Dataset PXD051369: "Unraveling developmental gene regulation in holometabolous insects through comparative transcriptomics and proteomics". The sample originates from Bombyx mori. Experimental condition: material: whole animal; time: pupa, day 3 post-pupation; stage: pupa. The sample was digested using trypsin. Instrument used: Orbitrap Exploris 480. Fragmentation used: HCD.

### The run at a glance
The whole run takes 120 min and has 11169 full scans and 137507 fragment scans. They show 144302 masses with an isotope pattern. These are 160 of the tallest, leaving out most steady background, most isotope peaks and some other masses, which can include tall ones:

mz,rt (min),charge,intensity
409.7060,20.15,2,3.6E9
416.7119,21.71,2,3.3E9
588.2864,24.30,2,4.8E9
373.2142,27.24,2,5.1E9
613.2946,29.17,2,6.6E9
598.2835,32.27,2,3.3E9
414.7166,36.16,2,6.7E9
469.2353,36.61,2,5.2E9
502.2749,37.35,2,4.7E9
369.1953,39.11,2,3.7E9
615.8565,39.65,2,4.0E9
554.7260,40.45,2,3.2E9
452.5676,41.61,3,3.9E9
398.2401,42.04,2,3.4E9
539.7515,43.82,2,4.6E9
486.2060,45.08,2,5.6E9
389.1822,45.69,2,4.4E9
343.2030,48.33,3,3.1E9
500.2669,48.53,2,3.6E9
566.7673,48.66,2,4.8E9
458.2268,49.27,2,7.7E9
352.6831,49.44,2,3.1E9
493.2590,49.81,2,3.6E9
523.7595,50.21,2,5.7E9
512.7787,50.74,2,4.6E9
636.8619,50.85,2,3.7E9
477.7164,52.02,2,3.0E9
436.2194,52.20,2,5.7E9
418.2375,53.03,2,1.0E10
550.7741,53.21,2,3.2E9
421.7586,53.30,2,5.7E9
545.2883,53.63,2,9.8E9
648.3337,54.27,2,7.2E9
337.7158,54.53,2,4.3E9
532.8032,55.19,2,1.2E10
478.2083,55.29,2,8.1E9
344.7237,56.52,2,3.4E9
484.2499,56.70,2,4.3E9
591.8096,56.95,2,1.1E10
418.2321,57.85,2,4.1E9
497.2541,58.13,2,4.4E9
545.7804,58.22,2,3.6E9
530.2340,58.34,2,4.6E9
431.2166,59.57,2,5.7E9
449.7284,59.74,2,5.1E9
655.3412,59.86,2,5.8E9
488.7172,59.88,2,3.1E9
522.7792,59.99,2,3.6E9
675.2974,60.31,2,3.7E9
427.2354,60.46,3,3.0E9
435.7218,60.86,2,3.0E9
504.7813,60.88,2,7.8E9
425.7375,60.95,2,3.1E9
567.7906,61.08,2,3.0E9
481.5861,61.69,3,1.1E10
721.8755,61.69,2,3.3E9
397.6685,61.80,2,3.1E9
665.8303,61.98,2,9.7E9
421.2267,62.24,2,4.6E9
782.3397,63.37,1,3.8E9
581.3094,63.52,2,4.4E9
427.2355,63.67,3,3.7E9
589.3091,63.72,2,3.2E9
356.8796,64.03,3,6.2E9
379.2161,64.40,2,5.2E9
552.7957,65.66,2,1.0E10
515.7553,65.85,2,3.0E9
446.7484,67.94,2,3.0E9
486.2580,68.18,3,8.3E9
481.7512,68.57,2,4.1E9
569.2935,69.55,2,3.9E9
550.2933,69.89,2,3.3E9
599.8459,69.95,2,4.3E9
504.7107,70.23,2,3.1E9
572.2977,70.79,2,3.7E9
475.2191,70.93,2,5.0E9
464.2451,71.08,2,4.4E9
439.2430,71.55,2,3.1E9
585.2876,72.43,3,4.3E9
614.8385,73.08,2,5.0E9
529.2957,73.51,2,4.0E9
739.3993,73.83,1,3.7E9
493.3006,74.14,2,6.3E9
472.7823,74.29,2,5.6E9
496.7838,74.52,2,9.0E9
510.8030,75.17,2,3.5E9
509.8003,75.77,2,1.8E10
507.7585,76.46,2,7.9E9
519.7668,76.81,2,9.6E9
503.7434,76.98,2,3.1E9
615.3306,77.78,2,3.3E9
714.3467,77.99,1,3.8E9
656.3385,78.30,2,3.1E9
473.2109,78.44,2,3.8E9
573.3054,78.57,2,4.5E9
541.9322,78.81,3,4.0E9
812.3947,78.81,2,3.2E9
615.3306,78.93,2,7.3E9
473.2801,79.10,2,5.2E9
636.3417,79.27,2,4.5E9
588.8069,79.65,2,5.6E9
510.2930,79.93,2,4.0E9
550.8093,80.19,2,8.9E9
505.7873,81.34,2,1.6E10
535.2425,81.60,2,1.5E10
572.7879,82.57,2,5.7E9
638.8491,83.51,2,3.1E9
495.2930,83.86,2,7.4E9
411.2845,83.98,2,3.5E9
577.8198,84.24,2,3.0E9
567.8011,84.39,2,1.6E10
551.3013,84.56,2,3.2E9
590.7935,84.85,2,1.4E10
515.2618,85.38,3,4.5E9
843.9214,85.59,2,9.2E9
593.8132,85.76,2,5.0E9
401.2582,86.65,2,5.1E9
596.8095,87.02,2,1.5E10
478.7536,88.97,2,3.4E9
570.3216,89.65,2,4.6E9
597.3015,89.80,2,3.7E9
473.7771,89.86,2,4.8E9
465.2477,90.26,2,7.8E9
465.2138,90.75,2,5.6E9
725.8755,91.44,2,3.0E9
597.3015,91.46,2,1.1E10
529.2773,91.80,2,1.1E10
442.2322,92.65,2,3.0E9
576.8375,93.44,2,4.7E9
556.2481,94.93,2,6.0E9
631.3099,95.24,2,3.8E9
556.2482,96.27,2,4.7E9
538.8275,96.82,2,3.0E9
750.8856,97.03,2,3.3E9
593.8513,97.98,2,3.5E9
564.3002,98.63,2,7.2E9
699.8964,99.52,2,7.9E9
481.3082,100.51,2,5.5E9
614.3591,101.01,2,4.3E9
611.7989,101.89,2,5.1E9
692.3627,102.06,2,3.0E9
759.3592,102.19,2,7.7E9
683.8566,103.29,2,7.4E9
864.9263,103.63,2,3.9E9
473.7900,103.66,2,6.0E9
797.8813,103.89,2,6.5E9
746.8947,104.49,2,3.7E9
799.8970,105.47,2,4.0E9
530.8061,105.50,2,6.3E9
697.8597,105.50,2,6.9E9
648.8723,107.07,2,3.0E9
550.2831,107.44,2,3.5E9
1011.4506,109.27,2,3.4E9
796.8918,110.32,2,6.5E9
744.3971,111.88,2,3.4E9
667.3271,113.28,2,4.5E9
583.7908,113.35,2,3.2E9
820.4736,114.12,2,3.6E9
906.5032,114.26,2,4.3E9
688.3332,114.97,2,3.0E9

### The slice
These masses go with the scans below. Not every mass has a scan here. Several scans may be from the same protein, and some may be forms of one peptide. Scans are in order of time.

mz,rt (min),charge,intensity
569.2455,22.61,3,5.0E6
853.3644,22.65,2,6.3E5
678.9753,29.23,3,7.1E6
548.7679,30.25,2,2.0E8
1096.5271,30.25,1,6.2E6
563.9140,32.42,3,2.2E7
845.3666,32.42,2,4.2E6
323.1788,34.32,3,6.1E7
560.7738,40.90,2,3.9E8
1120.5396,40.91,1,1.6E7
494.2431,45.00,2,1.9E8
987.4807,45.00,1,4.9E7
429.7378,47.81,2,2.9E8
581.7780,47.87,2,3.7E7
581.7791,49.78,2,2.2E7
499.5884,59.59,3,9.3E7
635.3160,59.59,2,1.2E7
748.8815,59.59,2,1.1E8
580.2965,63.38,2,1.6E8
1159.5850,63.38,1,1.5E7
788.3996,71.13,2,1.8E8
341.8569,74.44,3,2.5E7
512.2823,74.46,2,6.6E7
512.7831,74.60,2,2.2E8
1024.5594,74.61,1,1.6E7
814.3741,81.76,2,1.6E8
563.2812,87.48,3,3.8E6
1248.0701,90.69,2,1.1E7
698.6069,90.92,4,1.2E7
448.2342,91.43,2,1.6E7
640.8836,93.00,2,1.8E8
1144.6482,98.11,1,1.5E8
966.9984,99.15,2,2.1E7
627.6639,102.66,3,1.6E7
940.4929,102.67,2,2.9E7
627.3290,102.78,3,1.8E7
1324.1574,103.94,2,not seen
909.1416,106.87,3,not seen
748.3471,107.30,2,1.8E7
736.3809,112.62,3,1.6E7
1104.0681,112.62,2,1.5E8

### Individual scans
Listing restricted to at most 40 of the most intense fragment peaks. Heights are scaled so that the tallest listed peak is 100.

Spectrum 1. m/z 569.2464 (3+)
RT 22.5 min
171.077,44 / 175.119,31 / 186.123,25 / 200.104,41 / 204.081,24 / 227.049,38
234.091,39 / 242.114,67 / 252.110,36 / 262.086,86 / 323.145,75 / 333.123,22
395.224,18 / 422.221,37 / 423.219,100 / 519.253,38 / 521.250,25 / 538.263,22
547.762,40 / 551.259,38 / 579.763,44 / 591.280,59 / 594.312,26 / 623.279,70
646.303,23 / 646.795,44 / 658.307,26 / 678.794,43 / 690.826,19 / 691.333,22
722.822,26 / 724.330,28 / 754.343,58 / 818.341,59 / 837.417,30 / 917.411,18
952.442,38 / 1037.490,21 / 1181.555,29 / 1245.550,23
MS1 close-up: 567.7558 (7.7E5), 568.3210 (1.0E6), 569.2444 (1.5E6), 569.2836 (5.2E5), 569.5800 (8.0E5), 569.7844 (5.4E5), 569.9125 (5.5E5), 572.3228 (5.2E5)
Annotation: 175.12 y1, 521.25 y4, 658.31 y5, 818.34 y6, 917.41 y7, 579.76 y10^2, 1245.55 y11, 623.28 y11^2, 722.82 y13^2, 262.09 b2, 333.12 b3, 594.31 y5-CH4SO, 754.34 y6-CH4SO, 1037.49 y9-CH4SO, 547.76 y10-CH4SO^2, 1181.56 y11-CH4SO, 591.28 y11-CH4SO^2, 678.79 y12-NH3^2, 690.83 y13-CH4SO^2, 234.09 a2, 242.11 internal-SGP, 691.33 y13-CH4SO^2 isotope
Peptide: TC[+57.0215]AQSGPSVC[+57.0215]HM[+15.9949]QAR - confident
Protein: Nidogen (100286769, A0A8R2G7Q2)

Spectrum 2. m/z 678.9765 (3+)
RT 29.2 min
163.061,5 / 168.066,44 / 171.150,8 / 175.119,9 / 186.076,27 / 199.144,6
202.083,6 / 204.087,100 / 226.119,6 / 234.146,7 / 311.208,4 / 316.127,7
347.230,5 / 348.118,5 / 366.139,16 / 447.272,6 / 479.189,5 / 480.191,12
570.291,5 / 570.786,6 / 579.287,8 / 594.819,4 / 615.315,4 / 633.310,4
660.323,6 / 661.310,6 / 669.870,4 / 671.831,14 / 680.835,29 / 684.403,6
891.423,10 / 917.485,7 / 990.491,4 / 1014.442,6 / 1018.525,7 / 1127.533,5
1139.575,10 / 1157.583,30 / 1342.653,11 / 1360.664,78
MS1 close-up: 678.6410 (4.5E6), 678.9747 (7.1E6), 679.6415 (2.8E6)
Annotation: 234.15 y2, 347.23 y3, 684.40 y6, 168.07 HexNAc-2H2O, 186.08 HexNAc-H2O, 204.09 HexNAc, 366.14 HexHexNAc, 579.29 Y0^2, 680.84 Y1^2, 1157.58 Y0, 1360.66 Y1
Peptide: ETNESHILSK plus an N-glycan near 876 Da; its composition is open, taking the precursor as the M+1 isotope peak - probable
Protein: Nidogen (100286769, A0A8R2G7Q2)

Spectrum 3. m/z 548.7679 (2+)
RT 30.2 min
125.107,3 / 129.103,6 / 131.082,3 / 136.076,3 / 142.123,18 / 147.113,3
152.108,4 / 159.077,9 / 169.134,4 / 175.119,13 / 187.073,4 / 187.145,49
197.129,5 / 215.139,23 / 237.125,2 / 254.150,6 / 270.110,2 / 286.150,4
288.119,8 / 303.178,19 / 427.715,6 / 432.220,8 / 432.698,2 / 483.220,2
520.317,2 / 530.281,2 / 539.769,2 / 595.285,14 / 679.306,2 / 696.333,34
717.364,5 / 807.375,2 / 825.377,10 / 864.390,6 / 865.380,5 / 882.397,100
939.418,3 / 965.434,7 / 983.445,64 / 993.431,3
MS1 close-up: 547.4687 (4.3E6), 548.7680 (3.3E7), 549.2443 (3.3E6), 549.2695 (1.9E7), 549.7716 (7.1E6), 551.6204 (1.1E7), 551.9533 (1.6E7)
Annotation: 175.12 y1, 303.18 y2, 432.22 y3, 595.29 y4, 696.33 y5, 825.38 y6, 882.40 y7, 983.45 y8, 215.14 b2, 286.15 y2-NH3, 679.31 y5-NH3, 864.39 y7-H2O, 432.70 y7-H2O^2, 965.43 y8-H2O, 483.22 y8-H2O^2, 197.13 b2-H2O, 254.15 b3-H2O, 187.15 a2, 539.77 parent-H2O^2, 131.08 internal-TG-CO, 159.08 internal-TG, 187.07 internal-GE, 270.11 internal-TGE-H2O, 288.12 internal-TGE, 136.08 imm. Y
Peptide: ITGETYEQR - confident
Protein: Nidogen (100286769, A0A8R2G7Q2)

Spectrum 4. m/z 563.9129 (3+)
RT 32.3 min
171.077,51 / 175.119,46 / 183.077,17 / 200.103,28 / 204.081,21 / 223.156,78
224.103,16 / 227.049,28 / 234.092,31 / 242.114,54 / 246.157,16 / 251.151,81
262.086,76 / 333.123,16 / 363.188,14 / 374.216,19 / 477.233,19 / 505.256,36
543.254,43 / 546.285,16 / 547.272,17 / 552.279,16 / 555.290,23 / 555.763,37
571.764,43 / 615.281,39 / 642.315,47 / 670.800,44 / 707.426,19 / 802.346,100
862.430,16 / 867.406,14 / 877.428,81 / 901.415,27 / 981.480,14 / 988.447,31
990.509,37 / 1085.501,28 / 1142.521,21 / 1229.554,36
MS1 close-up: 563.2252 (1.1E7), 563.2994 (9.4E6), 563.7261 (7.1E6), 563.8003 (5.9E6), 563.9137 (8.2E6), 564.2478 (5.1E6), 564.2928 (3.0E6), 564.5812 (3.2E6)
Against scan 1, this peptide measures about 16.00 Da lighter. The peaks in common include that scan's b2, b3 and y1. Shifted by that mass, divided by the ion's charge: that scan's y4 to 505.26, y5 to 642.32, y6 to 802.35, y7 to 901.42, y10^2 to 571.76.
Annotation: 175.12 y1, 246.16 y2, 374.22 y3, 505.26 y4, 642.32 y5, 802.35 y6, 901.42 y7, 988.45 y8, 1085.50 y9, 543.25 y9^2, 1142.52 y10, 571.76 y10^2, 1229.55 y11, 615.28 y11^2, 262.09 b2, 333.12 b3, 670.80 y12-NH3^2, 234.09 a2, 200.10 internal-AQ, 224.10 internal-SGP-H2O, 242.11 internal-SGP
Peptide: TC[+57.0215]AQSGPSVC[+57.0215]HMQAR - confident
Protein: Nidogen (100286769, A0A8R2G7Q2)

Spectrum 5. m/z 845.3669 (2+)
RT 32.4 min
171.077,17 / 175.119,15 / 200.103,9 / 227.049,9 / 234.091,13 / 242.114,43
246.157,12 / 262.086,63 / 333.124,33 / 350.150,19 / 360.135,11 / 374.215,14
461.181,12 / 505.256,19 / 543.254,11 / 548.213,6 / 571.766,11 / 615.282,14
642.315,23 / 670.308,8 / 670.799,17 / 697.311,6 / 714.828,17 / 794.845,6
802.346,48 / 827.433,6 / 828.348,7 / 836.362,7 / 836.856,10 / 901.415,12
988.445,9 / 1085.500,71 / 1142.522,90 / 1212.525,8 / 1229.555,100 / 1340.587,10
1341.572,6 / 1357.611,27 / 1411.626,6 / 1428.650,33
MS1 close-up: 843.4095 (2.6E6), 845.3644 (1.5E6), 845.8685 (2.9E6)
Same neutral mass as scan 4, in a different charge state and at about the same time. Shared peaks include scan 4's y7, y8, y9, y9^2, y10, y10^2, y11 and y11^2.
Annotation: 175.12 y1, 246.16 y2, 374.22 y3, 505.26 y4, 642.32 y5, 802.35 y6, 901.42 y7, 988.45 y8, 1085.50 y9, 543.25 y9^2, 1142.52 y10, 571.77 y10^2, 1229.56 y11, 615.28 y11^2, 1357.61 y12, 1428.65 y13, 714.83 y13^2, 794.85 y14^2, 262.09 b2, 333.12 b3, 461.18 b4, 548.21 b5, 1212.53 y11-NH3, 1340.59 y12-NH3, 670.31 y12-H2O^2, 670.80 y12-NH3^2, 1411.63 y13-NH3, 234.09 a2, 836.36 parent-H2O^2, 836.86 parent-NH3^2, 200.10 internal-AQ, 242.11 internal-SGP, 360.14 internal-C[+57.0215]AQ
Peptide: TC[+57.0215]AQSGPSVC[+57.0215]HMQAR - confident
Protein: Nidogen (100286769, A0A8R2G7Q2)

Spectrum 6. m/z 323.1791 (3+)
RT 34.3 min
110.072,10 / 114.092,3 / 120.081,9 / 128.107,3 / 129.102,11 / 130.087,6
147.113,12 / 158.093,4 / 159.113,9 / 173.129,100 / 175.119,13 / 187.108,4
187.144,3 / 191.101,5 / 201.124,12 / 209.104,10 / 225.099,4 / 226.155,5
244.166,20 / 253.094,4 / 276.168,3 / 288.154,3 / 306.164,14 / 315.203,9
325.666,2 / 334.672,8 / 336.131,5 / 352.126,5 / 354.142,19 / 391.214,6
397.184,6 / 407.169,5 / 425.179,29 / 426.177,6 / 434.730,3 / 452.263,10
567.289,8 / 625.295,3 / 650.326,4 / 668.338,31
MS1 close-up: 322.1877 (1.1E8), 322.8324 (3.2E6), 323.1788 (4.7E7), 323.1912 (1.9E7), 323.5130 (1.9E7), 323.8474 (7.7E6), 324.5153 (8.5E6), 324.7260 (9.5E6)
Annotation: 175.12 y1, 391.21 y6^2, 434.73 y7^2, 187.11 b2, 158.09 y1-NH3, 159.11 a2
Peptide: VSQTITYR - probable
Protein: Nidogen (100286769, A0A8R2G7Q2)

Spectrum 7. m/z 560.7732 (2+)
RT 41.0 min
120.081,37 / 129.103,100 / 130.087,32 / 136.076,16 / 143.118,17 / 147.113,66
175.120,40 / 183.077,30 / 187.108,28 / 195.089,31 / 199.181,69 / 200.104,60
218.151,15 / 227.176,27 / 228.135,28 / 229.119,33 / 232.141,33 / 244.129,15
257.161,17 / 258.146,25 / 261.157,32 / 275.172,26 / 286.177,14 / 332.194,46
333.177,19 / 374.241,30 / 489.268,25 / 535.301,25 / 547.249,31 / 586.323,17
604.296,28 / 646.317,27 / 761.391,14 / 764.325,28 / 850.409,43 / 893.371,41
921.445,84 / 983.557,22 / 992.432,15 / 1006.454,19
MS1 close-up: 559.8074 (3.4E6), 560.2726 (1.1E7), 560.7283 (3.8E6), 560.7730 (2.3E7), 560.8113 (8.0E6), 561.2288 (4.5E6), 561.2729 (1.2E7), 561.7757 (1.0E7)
Annotation: 175.12 y1, 232.14 y2, 547.25 y5, 646.32 y6, 850.41 y8, 921.45 y9, 200.10 b2, 183.08 b2-NH3, 120.08 imm. F
Peptide: AQAGFVAEDGR - confident
Protein: Nidogen (100286769, A0A8R2G7Q2)

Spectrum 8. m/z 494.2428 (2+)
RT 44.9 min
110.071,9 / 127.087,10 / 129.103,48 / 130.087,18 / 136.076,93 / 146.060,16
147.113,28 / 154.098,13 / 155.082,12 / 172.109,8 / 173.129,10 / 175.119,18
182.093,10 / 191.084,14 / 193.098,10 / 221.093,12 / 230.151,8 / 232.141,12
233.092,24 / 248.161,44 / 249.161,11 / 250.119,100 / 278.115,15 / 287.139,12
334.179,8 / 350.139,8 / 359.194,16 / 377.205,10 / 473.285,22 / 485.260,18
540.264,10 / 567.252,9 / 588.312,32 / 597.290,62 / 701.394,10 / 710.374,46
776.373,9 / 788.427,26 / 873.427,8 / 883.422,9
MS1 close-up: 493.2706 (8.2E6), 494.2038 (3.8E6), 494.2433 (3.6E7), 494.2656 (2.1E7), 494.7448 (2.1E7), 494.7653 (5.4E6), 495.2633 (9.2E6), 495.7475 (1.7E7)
Annotation: 147.11 y1, 248.16 y2, 377.21 y3, 540.26 y4, 597.29 y5, 710.37 y6, 278.12 b2, 129.10 y1-H2O, 130.09 y1-NH3, 230.15 y2-H2O, 359.19 y3-H2O, 250.12 a2, 193.10 internal-GY-CO, 221.09 internal-GY, 334.18 internal-YLG, 350.14 internal-GYE, 136.08 imm. Y
Peptide: NYLGYETK - confident
Protein: Nidogen (100286769, A0A8R2G7Q2)

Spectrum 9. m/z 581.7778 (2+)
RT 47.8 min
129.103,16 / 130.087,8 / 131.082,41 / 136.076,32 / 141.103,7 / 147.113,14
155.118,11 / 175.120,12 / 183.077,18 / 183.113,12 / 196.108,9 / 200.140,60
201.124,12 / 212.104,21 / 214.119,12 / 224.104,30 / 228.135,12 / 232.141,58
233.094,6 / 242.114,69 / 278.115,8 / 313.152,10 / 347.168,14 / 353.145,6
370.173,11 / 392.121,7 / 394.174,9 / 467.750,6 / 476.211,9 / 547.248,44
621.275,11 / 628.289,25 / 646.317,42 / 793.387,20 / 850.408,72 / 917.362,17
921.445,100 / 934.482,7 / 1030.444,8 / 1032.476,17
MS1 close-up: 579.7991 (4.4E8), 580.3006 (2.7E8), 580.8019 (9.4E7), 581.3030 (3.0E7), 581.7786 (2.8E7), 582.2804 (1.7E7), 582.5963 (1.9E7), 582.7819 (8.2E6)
Against scan 7, this peptide measures about 42.01 Da heavier. Recurring here: scan 7's y1, y2, y5, y6, y8 and y9. Shifted by that mass: that scan's b2 to 242.11.
Annotation: 175.12 y1, 232.14 y2, 347.17 y3, 476.21 y4, 547.25 y5, 646.32 y6, 793.39 y7, 850.41 y8, 921.45 y9, 242.11 b2, 313.15 b3, 370.17 b4, 1032.48 y10-NH3, 224.10 b2-H2O, 353.15 b4-NH3, 214.12 a2
Peptide: [+42.0106]-AQAGFVAEDGR - probable
Protein: Nidogen (100286769, A0A8R2G7Q2)

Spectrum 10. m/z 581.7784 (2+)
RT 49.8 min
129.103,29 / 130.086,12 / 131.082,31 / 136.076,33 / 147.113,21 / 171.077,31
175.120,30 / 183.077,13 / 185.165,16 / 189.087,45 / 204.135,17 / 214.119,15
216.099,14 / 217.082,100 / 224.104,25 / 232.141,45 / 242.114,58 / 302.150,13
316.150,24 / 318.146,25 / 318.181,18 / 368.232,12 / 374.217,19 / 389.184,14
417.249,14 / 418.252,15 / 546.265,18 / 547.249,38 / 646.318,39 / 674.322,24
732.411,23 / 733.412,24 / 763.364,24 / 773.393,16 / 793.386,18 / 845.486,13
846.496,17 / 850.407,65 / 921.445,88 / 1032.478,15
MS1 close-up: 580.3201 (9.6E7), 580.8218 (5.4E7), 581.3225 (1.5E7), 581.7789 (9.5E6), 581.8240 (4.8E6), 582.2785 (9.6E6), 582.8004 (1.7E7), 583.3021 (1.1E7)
The same precursor as scan 9, but 2 min later. The peaks in common include that scan's b2, y1, y2, y5, y6, y7, y8 and y9.
Annotation: 175.12 y1, 232.14 y2, 547.25 y5, 646.32 y6, 793.39 y7, 850.41 y8, 921.45 y9, 242.11 b2, 1032.48 y10-NH3, 224.10 b2-H2O, 214.12 a2, 318.18 internal-FVA
Peptide: [+42.0106]-AQAGFVAEDGR - probable
Protein: Nidogen (100286769, A0A8R2G7Q2)

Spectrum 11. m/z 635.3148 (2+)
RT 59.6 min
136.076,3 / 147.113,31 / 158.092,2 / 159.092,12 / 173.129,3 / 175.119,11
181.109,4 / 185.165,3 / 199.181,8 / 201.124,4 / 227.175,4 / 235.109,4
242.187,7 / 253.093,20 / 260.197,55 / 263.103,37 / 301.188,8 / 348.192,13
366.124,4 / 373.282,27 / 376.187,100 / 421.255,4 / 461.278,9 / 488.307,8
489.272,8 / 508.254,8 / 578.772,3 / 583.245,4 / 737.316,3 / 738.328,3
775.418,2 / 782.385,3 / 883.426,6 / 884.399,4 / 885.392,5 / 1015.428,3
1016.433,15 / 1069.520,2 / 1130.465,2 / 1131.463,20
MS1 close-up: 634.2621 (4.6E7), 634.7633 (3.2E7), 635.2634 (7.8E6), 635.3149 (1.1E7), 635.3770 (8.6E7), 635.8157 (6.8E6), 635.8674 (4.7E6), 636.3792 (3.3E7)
Annotation: 147.11 y1, 301.19 y3, 782.39 y7, 883.43 y8, 1069.52 y9, 578.77 y10^2, 201.12 b2, 173.13 a2, 159.09 imm. W
Peptide: ISWTNTHEPGK - confident
Protein: Nidogen (100286769, A0A8R2G7Q2)

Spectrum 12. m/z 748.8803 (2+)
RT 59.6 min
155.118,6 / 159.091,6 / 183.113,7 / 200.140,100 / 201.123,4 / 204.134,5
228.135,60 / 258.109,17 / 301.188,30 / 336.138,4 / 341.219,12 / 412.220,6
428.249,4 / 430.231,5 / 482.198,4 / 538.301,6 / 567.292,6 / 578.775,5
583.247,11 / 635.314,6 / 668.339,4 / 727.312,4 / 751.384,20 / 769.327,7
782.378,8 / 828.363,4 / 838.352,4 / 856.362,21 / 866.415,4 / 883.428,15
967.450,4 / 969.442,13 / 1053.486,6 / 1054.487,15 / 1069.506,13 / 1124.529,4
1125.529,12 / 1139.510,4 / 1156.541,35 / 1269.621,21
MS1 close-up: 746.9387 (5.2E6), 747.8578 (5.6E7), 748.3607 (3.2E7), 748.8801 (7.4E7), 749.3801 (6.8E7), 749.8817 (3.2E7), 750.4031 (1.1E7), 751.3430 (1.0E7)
Compared with scan 11, this peptide measures about 227.13 Da heavier. The two peak together, so the shorter may have broken off the longer in the ion source. Recurring here: that scan's y3, y7, y8, y9 and y10^2. Shifted by that mass: scan 11's b2 to 428.25 (b4 here).
Annotation: 204.13 y2, 301.19 y3, 430.23 y4, 567.29 y5, 668.34 y6, 782.38 y7, 883.43 y8, 1069.51 y9, 1156.54 y10, 578.78 y10^2, 1269.62 y11, 635.31 y11^2, 228.14 b2, 341.22 b3, 428.25 b4, 412.22 y4-H2O, 866.42 y8-NH3, 1139.51 y10-NH3, 200.14 a2, 183.11 internal-IS-H2O, 201.12 internal-IS, 482.20 internal-NTHE, 159.09 imm. W
Peptide: NIISWTNTHEPGK - confident
Protein: Nidogen (100286769, A0A8R2G7Q2)

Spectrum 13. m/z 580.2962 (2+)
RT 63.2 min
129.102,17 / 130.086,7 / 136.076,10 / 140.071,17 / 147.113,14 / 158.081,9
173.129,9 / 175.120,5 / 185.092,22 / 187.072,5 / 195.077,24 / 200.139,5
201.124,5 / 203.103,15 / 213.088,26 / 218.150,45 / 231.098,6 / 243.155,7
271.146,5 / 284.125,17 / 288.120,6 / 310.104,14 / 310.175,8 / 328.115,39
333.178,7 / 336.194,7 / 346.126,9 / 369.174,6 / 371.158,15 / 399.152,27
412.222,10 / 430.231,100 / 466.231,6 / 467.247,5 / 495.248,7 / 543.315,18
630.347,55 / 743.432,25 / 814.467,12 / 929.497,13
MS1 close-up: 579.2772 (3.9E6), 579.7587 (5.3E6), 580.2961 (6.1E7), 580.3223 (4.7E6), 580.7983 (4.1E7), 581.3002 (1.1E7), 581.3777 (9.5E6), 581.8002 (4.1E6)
Annotation: 147.11 y1, 218.15 y2, 333.18 y3, 430.23 y4, 543.32 y5, 630.35 y6, 743.43 y7, 814.47 y8, 929.50 y9, 231.10 b2, 346.13 b3, 129.10 y1-H2O, 130.09 y1-NH3, 200.14 y2-H2O, 201.12 y2-NH3, 412.22 y4-H2O, 213.09 b2-H2O, 328.12 b3-H2O, 399.15 b4-H2O, 203.10 a2, 187.07 internal-DA, 284.13 internal-PDA, 288.12 internal-TDA
Peptide: ETDALSLPDAK - confident
Protein: Nidogen (100286769, A0A8R2G7Q2)

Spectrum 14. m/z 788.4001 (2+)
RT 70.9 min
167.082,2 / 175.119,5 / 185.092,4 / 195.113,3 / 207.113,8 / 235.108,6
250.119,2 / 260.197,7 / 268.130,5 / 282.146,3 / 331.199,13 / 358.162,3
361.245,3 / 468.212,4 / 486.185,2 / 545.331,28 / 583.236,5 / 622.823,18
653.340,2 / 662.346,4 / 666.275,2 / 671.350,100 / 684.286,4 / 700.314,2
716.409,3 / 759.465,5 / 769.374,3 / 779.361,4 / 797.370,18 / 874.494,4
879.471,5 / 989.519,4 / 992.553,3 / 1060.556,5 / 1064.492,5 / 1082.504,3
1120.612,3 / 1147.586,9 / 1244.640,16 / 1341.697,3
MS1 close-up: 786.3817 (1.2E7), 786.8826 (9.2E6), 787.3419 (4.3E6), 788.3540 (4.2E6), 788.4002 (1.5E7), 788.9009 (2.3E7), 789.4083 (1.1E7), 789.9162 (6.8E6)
Annotation: 260.20 y2, 361.25 y3, 545.33 y5, 759.47 y7, 874.49 y8, 989.52 y9, 1060.56 y10, 1147.59 y11, 1244.64 y12, 622.82 y12^2, 1341.70 y13, 671.35 y13^2, 235.11 b2, 662.35 y13-H2O^2, 207.11 a2, 167.08 internal-PS-H2O, 185.09 internal-PS, 195.11 internal-PP, 282.15 internal-PPS, 468.21 internal-PPSAD, 486.19 internal-PSADD, 583.24 internal-PPSADD
Peptide: YAPPSADDTIPSTLK - confident
Protein: Nidogen (100286769, A0A8R2G7Q2)

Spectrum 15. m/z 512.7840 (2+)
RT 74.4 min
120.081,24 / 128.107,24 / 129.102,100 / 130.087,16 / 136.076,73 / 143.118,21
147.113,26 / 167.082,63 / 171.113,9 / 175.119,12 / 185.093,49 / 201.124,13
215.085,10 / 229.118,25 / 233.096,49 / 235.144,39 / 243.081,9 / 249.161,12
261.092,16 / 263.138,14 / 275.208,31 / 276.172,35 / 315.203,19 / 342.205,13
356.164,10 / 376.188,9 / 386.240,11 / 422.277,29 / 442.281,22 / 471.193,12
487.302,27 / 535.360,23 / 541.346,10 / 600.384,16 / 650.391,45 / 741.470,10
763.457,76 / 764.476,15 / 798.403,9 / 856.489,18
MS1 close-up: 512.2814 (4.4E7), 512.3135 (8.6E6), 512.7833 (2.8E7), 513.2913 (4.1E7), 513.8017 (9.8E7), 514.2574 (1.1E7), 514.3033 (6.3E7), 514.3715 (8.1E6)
Annotation: 147.11 y1, 275.21 y2, 422.28 y3, 535.36 y4, 650.39 y5, 261.09 b2, 129.10 y1-H2O, 130.09 y1-NH3, 243.08 b2-H2O, 356.16 b3-H2O, 471.19 b4-H2O, 233.10 a2, 342.21 internal-LDI, 376.19 internal-DIF, 120.08 imm. F
Peptide: EMLDIFKK with an M+1 precursor - confident
Protein: alanine transaminase (A0A8R2LY49)

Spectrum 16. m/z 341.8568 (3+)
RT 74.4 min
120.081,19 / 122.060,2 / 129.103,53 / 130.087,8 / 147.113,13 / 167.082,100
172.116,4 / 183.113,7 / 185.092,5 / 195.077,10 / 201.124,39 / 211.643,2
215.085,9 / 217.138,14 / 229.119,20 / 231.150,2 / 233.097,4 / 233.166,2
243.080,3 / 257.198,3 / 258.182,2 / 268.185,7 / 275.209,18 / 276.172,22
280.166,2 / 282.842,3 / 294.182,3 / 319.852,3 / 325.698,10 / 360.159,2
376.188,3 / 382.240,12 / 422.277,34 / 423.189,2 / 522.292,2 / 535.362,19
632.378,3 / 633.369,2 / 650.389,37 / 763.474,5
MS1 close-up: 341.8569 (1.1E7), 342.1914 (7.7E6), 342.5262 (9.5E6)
Annotation: 147.11 y1, 275.21 y2, 422.28 y3, 211.64 y3^2, 535.36 y4, 268.19 y4^2, 650.39 y5, 325.70 y5^2, 763.47 y6, 382.24 y6^2, 129.10 y1-H2O, 130.09 y1-NH3, 257.20 y2-H2O, 258.18 y2-NH3, 632.38 y5-H2O, 633.37 y5-NH3, 243.08 b2-H2O, 233.10 a2, 360.16 internal-MLD, 376.19 internal-DIF, 120.08 imm. F
Peptide: EMLDIFKK - confident
Protein: alanine transaminase (A0A8R2LY49)

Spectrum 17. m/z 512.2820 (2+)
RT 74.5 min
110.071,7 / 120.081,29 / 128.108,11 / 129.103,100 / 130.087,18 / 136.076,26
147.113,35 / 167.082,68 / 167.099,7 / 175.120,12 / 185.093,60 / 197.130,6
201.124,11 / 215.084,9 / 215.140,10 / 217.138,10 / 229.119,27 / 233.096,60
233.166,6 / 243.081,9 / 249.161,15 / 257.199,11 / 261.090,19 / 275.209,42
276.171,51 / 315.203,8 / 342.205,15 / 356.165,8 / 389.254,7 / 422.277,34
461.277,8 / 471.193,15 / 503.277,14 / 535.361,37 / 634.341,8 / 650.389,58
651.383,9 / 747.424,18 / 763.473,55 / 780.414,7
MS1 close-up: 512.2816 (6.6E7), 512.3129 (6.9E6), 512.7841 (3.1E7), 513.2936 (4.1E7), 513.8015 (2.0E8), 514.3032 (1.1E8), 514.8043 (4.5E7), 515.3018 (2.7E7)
Same neutral mass as scan 16, at another charge and at about the same time. Shared peaks include that scan's y1, y2, y3, y4, y5 and y6.
Annotation: 147.11 y1, 275.21 y2, 422.28 y3, 535.36 y4, 650.39 y5, 763.47 y6, 261.09 b2, 129.10 y1-H2O, 130.09 y1-NH3, 257.20 y2-H2O, 243.08 b2-H2O, 356.17 b3-H2O, 471.19 b4-H2O, 233.10 a2, 503.28 parent-H2O^2, 201.12 internal-LD-CO, 229.12 internal-LD, 276.17 internal-FK, 342.21 internal-LDI, 389.25 internal-IFK, 120.08 imm. F
Peptide: EMLDIFKK - confident
Protein: alanine transaminase (A0A8R2LY49)

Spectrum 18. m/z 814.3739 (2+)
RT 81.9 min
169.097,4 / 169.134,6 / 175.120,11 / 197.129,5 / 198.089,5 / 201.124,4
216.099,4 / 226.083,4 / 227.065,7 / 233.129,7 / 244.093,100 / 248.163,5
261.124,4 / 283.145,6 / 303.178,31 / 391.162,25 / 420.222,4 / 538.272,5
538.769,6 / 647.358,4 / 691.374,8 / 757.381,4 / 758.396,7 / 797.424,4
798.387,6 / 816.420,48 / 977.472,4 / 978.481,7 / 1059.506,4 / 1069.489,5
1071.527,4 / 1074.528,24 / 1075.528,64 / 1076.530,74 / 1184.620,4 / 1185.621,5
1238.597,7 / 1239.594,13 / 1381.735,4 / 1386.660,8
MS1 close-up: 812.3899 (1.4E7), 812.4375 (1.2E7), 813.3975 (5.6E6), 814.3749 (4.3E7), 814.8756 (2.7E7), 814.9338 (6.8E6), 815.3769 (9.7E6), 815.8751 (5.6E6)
Annotation: 175.12 y1, 303.18 y2, 757.38 y6, 977.47 y8, 1074.53 y9, 244.09 b2, 391.16 b3, 226.08 b2-H2O, 227.07 b2-NH3, 216.10 a2
Peptide: DQFYPYGPELDQR - confident
Protein: Nidogen (100286769, A0A8R2G7Q2)

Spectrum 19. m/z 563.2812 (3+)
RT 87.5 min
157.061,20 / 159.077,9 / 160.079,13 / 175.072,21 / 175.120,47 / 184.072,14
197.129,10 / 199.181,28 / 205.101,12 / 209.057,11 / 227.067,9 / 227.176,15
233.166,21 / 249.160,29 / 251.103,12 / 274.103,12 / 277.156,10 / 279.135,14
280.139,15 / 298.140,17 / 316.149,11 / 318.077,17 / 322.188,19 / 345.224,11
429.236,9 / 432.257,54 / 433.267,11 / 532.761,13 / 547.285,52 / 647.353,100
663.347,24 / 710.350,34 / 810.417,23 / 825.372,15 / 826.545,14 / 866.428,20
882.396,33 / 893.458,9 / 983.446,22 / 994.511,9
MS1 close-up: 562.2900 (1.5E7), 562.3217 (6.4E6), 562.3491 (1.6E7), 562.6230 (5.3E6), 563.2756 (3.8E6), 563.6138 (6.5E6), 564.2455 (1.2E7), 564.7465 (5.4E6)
Annotation: 175.12 y1, 345.22 y3, 432.26 y4, 547.29 y5, 710.35 y6, 825.37 y7, 882.40 y8, 983.45 y9, 277.16 b2, 249.16 a2, 274.10 internal-TGD
Peptide: LYNSILTGDYDSAVR with an M+1 precursor - probable
Protein: Low molecular mass lipoprotein PBMHP-12 (P09335) (or a close relative)

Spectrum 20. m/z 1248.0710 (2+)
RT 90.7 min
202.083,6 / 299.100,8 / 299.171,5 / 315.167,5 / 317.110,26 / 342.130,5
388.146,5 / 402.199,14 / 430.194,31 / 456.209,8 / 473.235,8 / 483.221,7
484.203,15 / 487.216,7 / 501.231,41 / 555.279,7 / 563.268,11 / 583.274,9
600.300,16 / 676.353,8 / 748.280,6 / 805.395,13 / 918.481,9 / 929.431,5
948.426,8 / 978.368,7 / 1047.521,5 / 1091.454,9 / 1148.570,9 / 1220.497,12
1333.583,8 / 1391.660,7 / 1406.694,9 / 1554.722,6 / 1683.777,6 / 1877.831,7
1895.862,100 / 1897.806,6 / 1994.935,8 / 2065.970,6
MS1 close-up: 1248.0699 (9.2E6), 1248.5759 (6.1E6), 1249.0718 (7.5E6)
Annotation: 563.27 y5, 676.35 y6, 805.40 y7, 918.48 y8, 1047.52 y9, 1148.57 y10, 1391.66 y12, 1554.72 y13, 1683.78 y14, 948.43 y16^2, 317.11 b3, 430.19 b4, 501.23 b5, 600.30 b6, 1877.83 y16-H2O, 299.10 b3-H2O, 483.22 b5-H2O, 484.20 b5-NH3, 583.27 b6-NH3, 402.20 a4, 473.24 a5, 202.08 internal-SN, 299.17 internal-NIA, 315.17 internal-SNI, 342.13 internal-PDE, 748.28 internal-PDEYNE
Peptide: DSNIAVPDEYNETEIEIAEESK - confident
Protein: Nidogen (100286769, A0A8R2G7Q2)

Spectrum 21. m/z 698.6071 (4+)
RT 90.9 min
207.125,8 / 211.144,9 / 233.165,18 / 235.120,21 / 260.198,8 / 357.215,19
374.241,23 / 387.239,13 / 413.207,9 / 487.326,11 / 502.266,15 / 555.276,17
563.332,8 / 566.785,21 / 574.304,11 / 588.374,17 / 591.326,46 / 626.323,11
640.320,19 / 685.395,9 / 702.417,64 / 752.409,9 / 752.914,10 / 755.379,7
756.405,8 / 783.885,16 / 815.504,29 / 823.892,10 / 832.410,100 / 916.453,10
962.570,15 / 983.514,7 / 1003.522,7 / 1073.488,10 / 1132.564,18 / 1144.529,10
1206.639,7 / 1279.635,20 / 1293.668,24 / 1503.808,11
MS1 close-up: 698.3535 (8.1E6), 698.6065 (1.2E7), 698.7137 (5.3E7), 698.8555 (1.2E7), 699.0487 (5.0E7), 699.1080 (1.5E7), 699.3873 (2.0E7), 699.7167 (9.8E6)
Annotation: 755.38 y13^2, 783.89 y14^2, 832.41 y15^2, 555.28 y15^3, 756.41 b7, 916.45 b8, 823.89 y15-NH3^2
Peptide: LLEETGIC[+57.0215]IVPGSGFGQRPGTYHFR - possible
Protein: alanine transaminase (A0A8R2LY49), if the peptide is right

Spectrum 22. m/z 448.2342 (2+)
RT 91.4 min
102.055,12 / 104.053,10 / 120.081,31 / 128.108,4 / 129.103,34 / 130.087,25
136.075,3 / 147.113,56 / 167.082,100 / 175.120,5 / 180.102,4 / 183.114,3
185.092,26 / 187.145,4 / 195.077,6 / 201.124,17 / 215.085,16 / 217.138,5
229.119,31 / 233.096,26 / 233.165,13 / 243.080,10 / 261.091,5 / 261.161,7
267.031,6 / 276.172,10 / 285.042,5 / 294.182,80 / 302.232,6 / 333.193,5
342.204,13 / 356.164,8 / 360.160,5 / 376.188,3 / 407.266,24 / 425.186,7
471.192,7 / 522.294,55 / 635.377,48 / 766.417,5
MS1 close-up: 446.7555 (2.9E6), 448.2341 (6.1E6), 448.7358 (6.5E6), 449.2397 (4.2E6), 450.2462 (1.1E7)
Relative to scan 16, the neutral mass is about 128.09 Da lighter. Recurring here: scan 16's y1. Moved by the same mass: that scan's y3 to 294.18 (y2 here), y4 to 407.27 (y3 here), y5 to 522.29 (y4 here), y6 to 635.38 (y5 here).
Annotation: 147.11 y1, 294.18 y2, 407.27 y3, 522.29 y4, 635.38 y5, 766.42 y6, 261.09 b2, 129.10 y1-H2O, 130.09 y1-NH3, 276.17 y2-H2O, 243.08 b2-H2O, 356.16 b3-H2O, 471.19 b4-H2O, 102.06 a1, 233.10 a2, 201.12 internal-LD-CO, 229.12 internal-LD, 233.17 internal-IF-CO, 261.16 internal-IF, 342.20 internal-LDI, 360.16 internal-MLD, 376.19 internal-DIF, 104.05 imm. M, 120.08 imm. F
Peptide: EMLDIFK - confident
Protein: alanine transaminase (A0A8R2LY49)

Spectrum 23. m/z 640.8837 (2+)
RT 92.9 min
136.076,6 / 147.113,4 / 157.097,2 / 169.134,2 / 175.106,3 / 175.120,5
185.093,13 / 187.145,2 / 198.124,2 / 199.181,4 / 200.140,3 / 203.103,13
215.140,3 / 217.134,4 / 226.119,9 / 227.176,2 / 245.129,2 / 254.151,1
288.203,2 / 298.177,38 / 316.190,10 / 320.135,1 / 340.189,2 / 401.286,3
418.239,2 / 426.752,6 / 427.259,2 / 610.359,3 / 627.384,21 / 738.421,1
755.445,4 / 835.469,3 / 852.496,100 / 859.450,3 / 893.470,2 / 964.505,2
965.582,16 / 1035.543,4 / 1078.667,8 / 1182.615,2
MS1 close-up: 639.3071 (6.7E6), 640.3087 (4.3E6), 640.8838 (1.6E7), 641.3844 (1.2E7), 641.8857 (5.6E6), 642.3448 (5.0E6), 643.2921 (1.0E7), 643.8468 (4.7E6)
Annotation: 175.12 y1, 288.20 y2, 401.29 y3, 627.38 y5, 755.45 y6, 852.50 y7, 426.75 y7^2, 965.58 y8, 1078.67 y9, 203.10 b2, 316.19 b3, 610.36 y5-NH3, 738.42 y6-NH3, 835.47 y7-NH3, 418.24 y7-NH3^2, 185.09 b2-H2O, 298.18 b3-H2O, 175.11 a2, 187.15 internal-TI-CO, 198.12 internal-PQ-CO, 199.18 internal-IL-CO, 215.14 internal-TI, 226.12 internal-PQ, 227.18 internal-IL, 340.19 internal-PEL
Peptide: TTILPQPELLR - confident
Protein: alanine transaminase (A0A8R2LY49)

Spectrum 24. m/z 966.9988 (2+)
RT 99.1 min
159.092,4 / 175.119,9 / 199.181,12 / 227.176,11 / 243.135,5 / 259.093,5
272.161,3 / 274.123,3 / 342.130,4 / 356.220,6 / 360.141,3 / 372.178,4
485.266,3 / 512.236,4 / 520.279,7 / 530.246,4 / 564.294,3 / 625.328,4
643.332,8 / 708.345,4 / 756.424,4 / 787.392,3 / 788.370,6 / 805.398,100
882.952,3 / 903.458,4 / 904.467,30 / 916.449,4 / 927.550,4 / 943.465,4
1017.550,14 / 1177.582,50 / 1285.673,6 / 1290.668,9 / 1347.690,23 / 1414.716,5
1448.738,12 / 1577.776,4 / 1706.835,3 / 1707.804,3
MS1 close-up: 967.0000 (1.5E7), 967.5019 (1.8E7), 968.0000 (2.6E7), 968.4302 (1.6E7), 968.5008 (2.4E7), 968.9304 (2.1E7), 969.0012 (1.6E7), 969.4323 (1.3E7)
Annotation: 175.12 y1, 564.29 y5, 708.35 y7, 805.40 y8, 904.47 y9, 1017.55 y10, 1177.58 y11, 1290.67 y12, 1347.69 y13, 1448.74 y14, 1577.78 y15, 1706.84 y16, 227.18 b2, 356.22 b3, 485.27 b4, 643.33 b6, 756.42 b7, 916.45 b8, 787.39 y8-H2O, 788.37 y8-NH3, 625.33 b6-H2O, 199.18 a2, 243.14 internal-LE, 259.09 internal-EE, 272.16 internal-TGI, 274.12 internal-IC[+57.0215], 342.13 internal-EET-H2O, 360.14 internal-EET, 372.18 internal-LEE
Peptide: LLEETGIC[+57.0215]IVPGSGFGQR - confident
Protein: alanine transaminase (A0A8R2LY49)

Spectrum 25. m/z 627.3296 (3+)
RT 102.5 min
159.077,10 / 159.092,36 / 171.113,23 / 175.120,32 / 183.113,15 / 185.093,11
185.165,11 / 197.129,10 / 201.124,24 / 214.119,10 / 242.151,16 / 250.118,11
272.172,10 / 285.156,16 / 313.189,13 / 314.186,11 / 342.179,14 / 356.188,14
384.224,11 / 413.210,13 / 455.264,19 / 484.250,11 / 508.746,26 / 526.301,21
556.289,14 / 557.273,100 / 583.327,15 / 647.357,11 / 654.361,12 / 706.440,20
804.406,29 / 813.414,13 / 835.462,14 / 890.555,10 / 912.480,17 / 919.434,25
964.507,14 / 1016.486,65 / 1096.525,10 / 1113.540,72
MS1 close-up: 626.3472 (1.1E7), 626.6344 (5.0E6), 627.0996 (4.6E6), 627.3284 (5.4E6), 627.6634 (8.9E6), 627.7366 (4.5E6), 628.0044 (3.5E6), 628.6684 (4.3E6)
Annotation: 175.12 y1, 556.29 y4, 804.41 y6, 919.43 y7, 1016.49 y8, 508.75 y8^2, 1113.54 y9, 557.27 y9^2, 171.11 b2, 242.15 b3, 313.19 b4, 384.22 b5, 455.26 b6, 526.30 b7, 654.36 b9, 214.12 internal-AAA, 285.16 internal-AAAA
Peptide: AVAAAAAAGIPPDTFYAFR - confident
Protein: alanine transaminase (A0A8R2LY49)

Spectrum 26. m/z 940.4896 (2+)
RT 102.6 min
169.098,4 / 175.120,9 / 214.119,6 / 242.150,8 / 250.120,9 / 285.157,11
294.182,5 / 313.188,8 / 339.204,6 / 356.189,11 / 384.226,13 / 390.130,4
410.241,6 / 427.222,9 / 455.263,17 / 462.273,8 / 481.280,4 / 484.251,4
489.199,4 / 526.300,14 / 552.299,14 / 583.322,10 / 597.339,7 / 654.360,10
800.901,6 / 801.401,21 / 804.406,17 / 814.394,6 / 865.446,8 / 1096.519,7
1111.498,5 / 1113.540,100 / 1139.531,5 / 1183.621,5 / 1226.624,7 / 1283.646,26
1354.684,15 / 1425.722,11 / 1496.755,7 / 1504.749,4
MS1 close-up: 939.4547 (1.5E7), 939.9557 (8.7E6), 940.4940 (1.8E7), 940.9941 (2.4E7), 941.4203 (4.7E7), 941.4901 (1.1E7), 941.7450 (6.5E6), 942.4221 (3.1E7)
Same neutral mass as scan 25, in a different charge state and at about the same time. Shared peaks include that scan's b4, b5, b6, b7, b9, y1, y6 and y9.
Annotation: 175.12 y1, 804.41 y6, 1113.54 y9, 1226.62 y10, 1283.65 y11, 1354.68 y12, 1425.72 y13, 1496.76 y14, 242.15 b3, 313.19 b4, 384.23 b5, 455.26 b6, 526.30 b7, 597.34 b8, 654.36 b9, 1096.52 y9-NH3, 214.12 internal-AAA, 285.16 internal-AAAA, 339.20 internal-AGIP
Peptide: AVAAAAAAGIPPDTFYAFR - confident
Protein: alanine transaminase (A0A8R2LY49)

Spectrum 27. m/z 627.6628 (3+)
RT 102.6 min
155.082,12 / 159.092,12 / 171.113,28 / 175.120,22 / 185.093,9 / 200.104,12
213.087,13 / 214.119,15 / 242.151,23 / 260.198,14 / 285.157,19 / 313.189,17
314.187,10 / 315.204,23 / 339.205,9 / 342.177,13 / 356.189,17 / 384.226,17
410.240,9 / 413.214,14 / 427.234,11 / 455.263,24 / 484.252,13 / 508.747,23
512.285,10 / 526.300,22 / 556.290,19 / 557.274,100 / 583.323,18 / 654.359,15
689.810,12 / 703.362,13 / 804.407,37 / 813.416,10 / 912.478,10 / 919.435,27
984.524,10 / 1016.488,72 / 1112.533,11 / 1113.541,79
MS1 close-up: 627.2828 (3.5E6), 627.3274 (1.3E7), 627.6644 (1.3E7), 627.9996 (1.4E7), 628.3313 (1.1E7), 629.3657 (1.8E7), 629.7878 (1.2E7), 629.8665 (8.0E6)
Annotation: 175.12 y1, 556.29 y4, 703.36 y5, 804.41 y6, 919.44 y7, 1016.49 y8, 508.75 y8^2, 1113.54 y9, 557.27 y9^2, 171.11 b2, 242.15 b3, 313.19 b4, 384.23 b5, 455.26 b6, 526.30 b7, 654.36 b9, 185.09 internal-PD-CO, 200.10 internal-AAG, 213.09 internal-PD, 214.12 internal-AAA, 285.16 internal-AAAA, 339.21 internal-AGIP
Peptide: AVAAAAAAGIPPDTFYAFR with an M+1 precursor - confident
Protein: alanine transaminase (A0A8R2LY49)

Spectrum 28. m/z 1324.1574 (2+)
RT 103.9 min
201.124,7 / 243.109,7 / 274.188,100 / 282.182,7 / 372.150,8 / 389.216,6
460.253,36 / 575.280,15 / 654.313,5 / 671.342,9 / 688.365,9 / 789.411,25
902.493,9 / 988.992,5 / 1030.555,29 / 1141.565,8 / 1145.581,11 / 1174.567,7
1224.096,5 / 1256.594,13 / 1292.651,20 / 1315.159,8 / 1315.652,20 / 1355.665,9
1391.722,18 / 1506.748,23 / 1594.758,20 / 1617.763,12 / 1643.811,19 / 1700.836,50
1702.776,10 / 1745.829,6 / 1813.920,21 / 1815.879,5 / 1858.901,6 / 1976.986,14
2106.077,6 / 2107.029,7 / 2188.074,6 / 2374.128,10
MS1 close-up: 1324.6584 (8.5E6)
Annotation: 274.19 y2, 389.22 y3, 460.25 y4, 575.28 y5, 688.37 y6, 789.41 y7, 902.49 y8, 1030.56 y9, 1145.58 y10, 1292.65 y11, 1391.72 y12, 1506.75 y13, 1643.81 y14, 1700.84 y15, 1813.92 y16, 1976.99 y17, 988.99 y17^2, 1174.57 y20^2, 1224.10 y21^2, 201.12 b2, 671.34 b6, 1141.57 b10, 1256.59 b11, 1355.67 b12, 1617.76 b14, 1745.83 b15, 1858.90 b16, 2188.07 b19, 2374.13 b21, 282.18 b3-H2O, 654.31 b6-NH3, 1315.16 parent-H2O^2, 1315.65 parent-NH3^2, 243.11 internal-NQ, 372.15 internal-NQE
Peptide: VTVNQEYLGHDVFDQITLDADVR - confident
Protein: Nidogen (100286769, A0A8R2G7Q2)

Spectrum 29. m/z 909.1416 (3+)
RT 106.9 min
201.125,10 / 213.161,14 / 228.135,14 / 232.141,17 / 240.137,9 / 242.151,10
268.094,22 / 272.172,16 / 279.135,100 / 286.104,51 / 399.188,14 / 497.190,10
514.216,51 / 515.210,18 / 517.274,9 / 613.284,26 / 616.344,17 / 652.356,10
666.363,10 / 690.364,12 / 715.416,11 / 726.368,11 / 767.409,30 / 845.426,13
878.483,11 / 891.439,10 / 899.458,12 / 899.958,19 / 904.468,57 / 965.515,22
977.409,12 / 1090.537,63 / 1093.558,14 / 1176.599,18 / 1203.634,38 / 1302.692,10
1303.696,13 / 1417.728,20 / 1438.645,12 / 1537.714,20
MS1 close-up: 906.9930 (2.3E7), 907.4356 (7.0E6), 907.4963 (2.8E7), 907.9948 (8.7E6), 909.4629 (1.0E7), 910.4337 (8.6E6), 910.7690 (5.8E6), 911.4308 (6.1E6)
Annotation: 232.14 y2, 517.27 y5, 616.34 y6, 715.42 y7, 878.48 y8, 965.52 y9, 1093.56 y10, 228.14 b2, 726.37 b7
Peptide: LNGVLNDVHLNDVDIQSYVVVADGR with an M+1 precursor - probable
Protein: Nidogen (100286769, A0A8R2G7Q2)

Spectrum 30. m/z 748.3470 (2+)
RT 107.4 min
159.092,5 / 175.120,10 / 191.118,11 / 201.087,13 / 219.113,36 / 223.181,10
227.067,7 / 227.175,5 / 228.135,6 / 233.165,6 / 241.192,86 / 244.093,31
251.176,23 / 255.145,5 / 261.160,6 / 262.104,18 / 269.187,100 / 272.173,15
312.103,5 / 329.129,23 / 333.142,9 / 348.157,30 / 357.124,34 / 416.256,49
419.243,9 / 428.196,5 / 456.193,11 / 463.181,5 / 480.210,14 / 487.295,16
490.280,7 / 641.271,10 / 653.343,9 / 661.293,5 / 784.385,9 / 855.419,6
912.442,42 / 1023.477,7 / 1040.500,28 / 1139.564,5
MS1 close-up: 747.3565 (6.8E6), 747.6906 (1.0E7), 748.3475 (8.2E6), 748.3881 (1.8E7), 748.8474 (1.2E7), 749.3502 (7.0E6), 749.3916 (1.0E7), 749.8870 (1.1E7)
Annotation: 175.12 y1, 272.17 y2, 419.24 y3, 490.28 y4, 653.34 y5, 784.39 y6, 855.42 y7, 912.44 y8, 1040.50 y9, 1139.56 y10, 357.12 b3, 456.19 b4, 641.27 b6, 255.15 y2-NH3, 1023.48 y9-NH3, 329.13 a3, 428.20 a4
Peptide: C[+57.0215]N[-17.0265]VVQGAMYAFPR - likely
Protein: alanine transaminase (A0A8R2LY49), if the peptide is right

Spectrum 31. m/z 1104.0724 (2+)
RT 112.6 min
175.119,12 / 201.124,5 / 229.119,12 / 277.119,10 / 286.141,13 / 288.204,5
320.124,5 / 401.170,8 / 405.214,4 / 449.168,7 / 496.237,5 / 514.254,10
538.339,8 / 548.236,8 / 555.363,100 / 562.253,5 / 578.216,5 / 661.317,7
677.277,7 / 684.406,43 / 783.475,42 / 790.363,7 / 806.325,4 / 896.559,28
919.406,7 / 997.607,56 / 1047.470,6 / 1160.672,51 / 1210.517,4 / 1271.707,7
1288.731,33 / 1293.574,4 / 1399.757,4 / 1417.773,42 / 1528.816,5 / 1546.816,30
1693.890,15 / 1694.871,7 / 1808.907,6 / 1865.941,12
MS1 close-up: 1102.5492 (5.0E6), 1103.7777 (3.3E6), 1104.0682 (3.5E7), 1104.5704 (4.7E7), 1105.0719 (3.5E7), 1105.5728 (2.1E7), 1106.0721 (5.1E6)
Annotation: 175.12 y1, 288.20 y2, 555.36 y5, 684.41 y6, 783.48 y7, 896.56 y8, 997.61 y9, 1160.67 y10, 1288.73 y11, 1417.77 y12, 1546.82 y13, 1693.89 y14, 1808.91 y15, 1865.94 y16, 229.12 b2, 514.25 b5, 661.32 b6, 790.36 b7, 919.41 b8, 1047.47 b9, 538.34 y5-NH3, 1271.71 y11-NH3, 1399.76 y12-H2O, 1528.82 y13-H2O, 496.24 b5-H2O, 1293.57 b11-H2O, 201.12 a2, 277.12 internal-FE, 286.14 internal-DIG, 320.12 internal-GDF, 401.17 internal-DIGD, 449.17 internal-GDFE
Peptide: LDIGDFEEQYTIVEPGLIR - confident
Protein: Nidogen (100286769, A0A8R2G7Q2)

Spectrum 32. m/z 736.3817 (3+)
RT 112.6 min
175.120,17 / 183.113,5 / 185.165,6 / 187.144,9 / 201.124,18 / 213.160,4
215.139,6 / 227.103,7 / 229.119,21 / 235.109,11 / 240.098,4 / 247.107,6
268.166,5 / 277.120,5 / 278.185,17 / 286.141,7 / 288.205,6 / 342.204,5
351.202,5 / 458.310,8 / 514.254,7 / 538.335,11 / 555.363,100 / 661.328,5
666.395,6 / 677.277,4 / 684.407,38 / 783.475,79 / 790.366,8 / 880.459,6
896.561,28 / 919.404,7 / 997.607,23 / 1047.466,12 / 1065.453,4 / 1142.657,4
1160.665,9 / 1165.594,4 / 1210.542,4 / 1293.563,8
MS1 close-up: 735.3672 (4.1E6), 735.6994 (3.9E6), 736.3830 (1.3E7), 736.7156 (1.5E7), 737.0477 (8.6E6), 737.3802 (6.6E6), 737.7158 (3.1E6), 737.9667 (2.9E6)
Same neutral mass as scan 31, at another charge and at about the same time. The peaks in common include scan 31's y1, y2, y5, y6, y7, y8, y9 and y10.
Annotation: 175.12 y1, 288.21 y2, 458.31 y4, 555.36 y5, 278.19 y5^2, 684.41 y6, 783.48 y7, 896.56 y8, 997.61 y9, 1160.67 y10, 229.12 b2, 342.20 b3, 514.25 b5, 661.33 b6, 790.37 b7, 919.40 b8, 1047.47 b9, 538.34 y5-NH3, 666.40 y6-H2O, 1142.66 y10-H2O, 1293.56 b11-H2O, 201.12 a2, 185.17 internal-IV-CO, 187.14 internal-TI-CO, 213.16 internal-IV, 215.14 internal-TI, 227.10 internal-EP, 268.17 internal-PGL, 277.12 internal-FE, 286.14 internal-DIG
Peptide: LDIGDFEEQYTIVEPGLIR - confident
Protein: Nidogen (100286769, A0A8R2G7Q2)

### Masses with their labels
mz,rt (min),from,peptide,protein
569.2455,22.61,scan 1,TC[+57.0215]AQSGPSVC[+57.0215]HM[+15.9949]QAR,Nidogen (A0A8R2G7Q2)
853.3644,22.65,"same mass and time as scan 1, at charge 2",TC[+57.0215]AQSGPSVC[+57.0215]HM[+15.9949]QAR,Nidogen (A0A8R2G7Q2)
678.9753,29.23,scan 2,"ETNESHILSK plus an N-glycan near 876 Da; its composition is open, taking the precursor as the M+1 isotope peak",Nidogen (A0A8R2G7Q2)
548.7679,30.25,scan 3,ITGETYEQR,Nidogen (A0A8R2G7Q2)
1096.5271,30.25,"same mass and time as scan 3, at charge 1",ITGETYEQR,Nidogen (A0A8R2G7Q2)
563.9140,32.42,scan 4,TC[+57.0215]AQSGPSVC[+57.0215]HMQAR,Nidogen (A0A8R2G7Q2)
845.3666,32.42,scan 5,TC[+57.0215]AQSGPSVC[+57.0215]HMQAR,Nidogen (A0A8R2G7Q2)
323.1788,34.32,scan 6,VSQTITYR,Nidogen (A0A8R2G7Q2)
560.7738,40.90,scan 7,AQAGFVAEDGR,Nidogen (A0A8R2G7Q2)
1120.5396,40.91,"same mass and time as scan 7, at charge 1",AQAGFVAEDGR,Nidogen (A0A8R2G7Q2)
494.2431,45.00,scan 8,NYLGYETK,Nidogen (A0A8R2G7Q2)
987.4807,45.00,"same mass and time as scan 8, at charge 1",NYLGYETK,Nidogen (A0A8R2G7Q2)
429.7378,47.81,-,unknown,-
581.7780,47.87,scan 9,[+42.0106]-AQAGFVAEDGR,Nidogen (A0A8R2G7Q2)
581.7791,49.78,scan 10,[+42.0106]-AQAGFVAEDGR,Nidogen (A0A8R2G7Q2)
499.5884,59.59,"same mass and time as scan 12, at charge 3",NIISWTNTHEPGK,Nidogen (A0A8R2G7Q2)
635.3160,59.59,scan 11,ISWTNTHEPGK,Nidogen (A0A8R2G7Q2)
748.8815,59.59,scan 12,NIISWTNTHEPGK,Nidogen (A0A8R2G7Q2)
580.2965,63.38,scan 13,ETDALSLPDAK,Nidogen (A0A8R2G7Q2)
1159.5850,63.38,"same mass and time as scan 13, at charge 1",ETDALSLPDAK,Nidogen (A0A8R2G7Q2)
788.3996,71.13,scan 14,YAPPSADDTIPSTLK,Nidogen (A0A8R2G7Q2)
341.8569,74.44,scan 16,EMLDIFKK,alanine transaminase (A0A8R2LY49)
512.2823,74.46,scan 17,EMLDIFKK,alanine transaminase (A0A8R2LY49)
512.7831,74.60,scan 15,EMLDIFKK with an M+1 precursor,alanine transaminase (A0A8R2LY49)
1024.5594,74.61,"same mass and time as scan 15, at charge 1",EMLDIFKK with an M+1 precursor,alanine transaminase (A0A8R2LY49)
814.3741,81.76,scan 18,DQFYPYGPELDQR,Nidogen (A0A8R2G7Q2)
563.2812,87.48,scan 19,LYNSILTGDYDSAVR with an M+1 precursor,Low molecular mass lipoprotein PBMHP-12 (P09335) (or a close relative)
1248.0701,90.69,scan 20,DSNIAVPDEYNETEIEIAEESK,Nidogen (A0A8R2G7Q2)
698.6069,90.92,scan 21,LLEETGIC[+57.0215]IVPGSGFGQRPGTYHFR (uncertain),"alanine transaminase (A0A8R2LY49), if the peptide is right"
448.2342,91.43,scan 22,EMLDIFK,alanine transaminase (A0A8R2LY49)
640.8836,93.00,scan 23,TTILPQPELLR,alanine transaminase (A0A8R2LY49)
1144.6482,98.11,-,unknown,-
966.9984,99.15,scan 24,LLEETGIC[+57.0215]IVPGSGFGQR,alanine transaminase (A0A8R2LY49)
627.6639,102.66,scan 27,AVAAAAAAGIPPDTFYAFR with an M+1 precursor,alanine transaminase (A0A8R2LY49)
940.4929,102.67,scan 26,AVAAAAAAGIPPDTFYAFR,alanine transaminase (A0A8R2LY49)
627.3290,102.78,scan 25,AVAAAAAAGIPPDTFYAFR,alanine transaminase (A0A8R2LY49)
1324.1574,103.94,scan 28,VTVNQEYLGHDVFDQITLDADVR,Nidogen (A0A8R2G7Q2)
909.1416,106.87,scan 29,LNGVLNDVHLNDVDIQSYVVVADGR with an M+1 precursor,Nidogen (A0A8R2G7Q2)
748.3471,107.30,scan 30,C[+57.0215]N[-17.0265]VVQGAMYAFPR (uncertain),"alanine transaminase (A0A8R2LY49), if the peptide is right"
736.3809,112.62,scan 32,LDIGDFEEQYTIVEPGLIR,Nidogen (A0A8R2G7Q2)
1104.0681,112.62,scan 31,LDIGDFEEQYTIVEPGLIR,Nidogen (A0A8R2G7Q2)

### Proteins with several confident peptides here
- Scans 1, 2, 3, 4, 5, 6, 7, 8, 9, 10, 11, 12, 13, 14, 18, 20, 28, 29, 31 and 32: 15 peptides of Nidogen (100286769, A0A8R2G7Q2). These scans cover residues 20-32, 108-117, 186-207, 221-233, 244-280, 316-340, 403-425, 437-455, 466-482, 486-500 and 504-511 of its 1299 residues.
- Scans 15, 16, 17, 22, 23, 24, 25, 26 and 27: 5 peptides of alanine transaminase (A0A8R2LY49). These scans cover residues 443-479 and 487-505 of its 516 residues. Scans 21 and 30 may belong here too.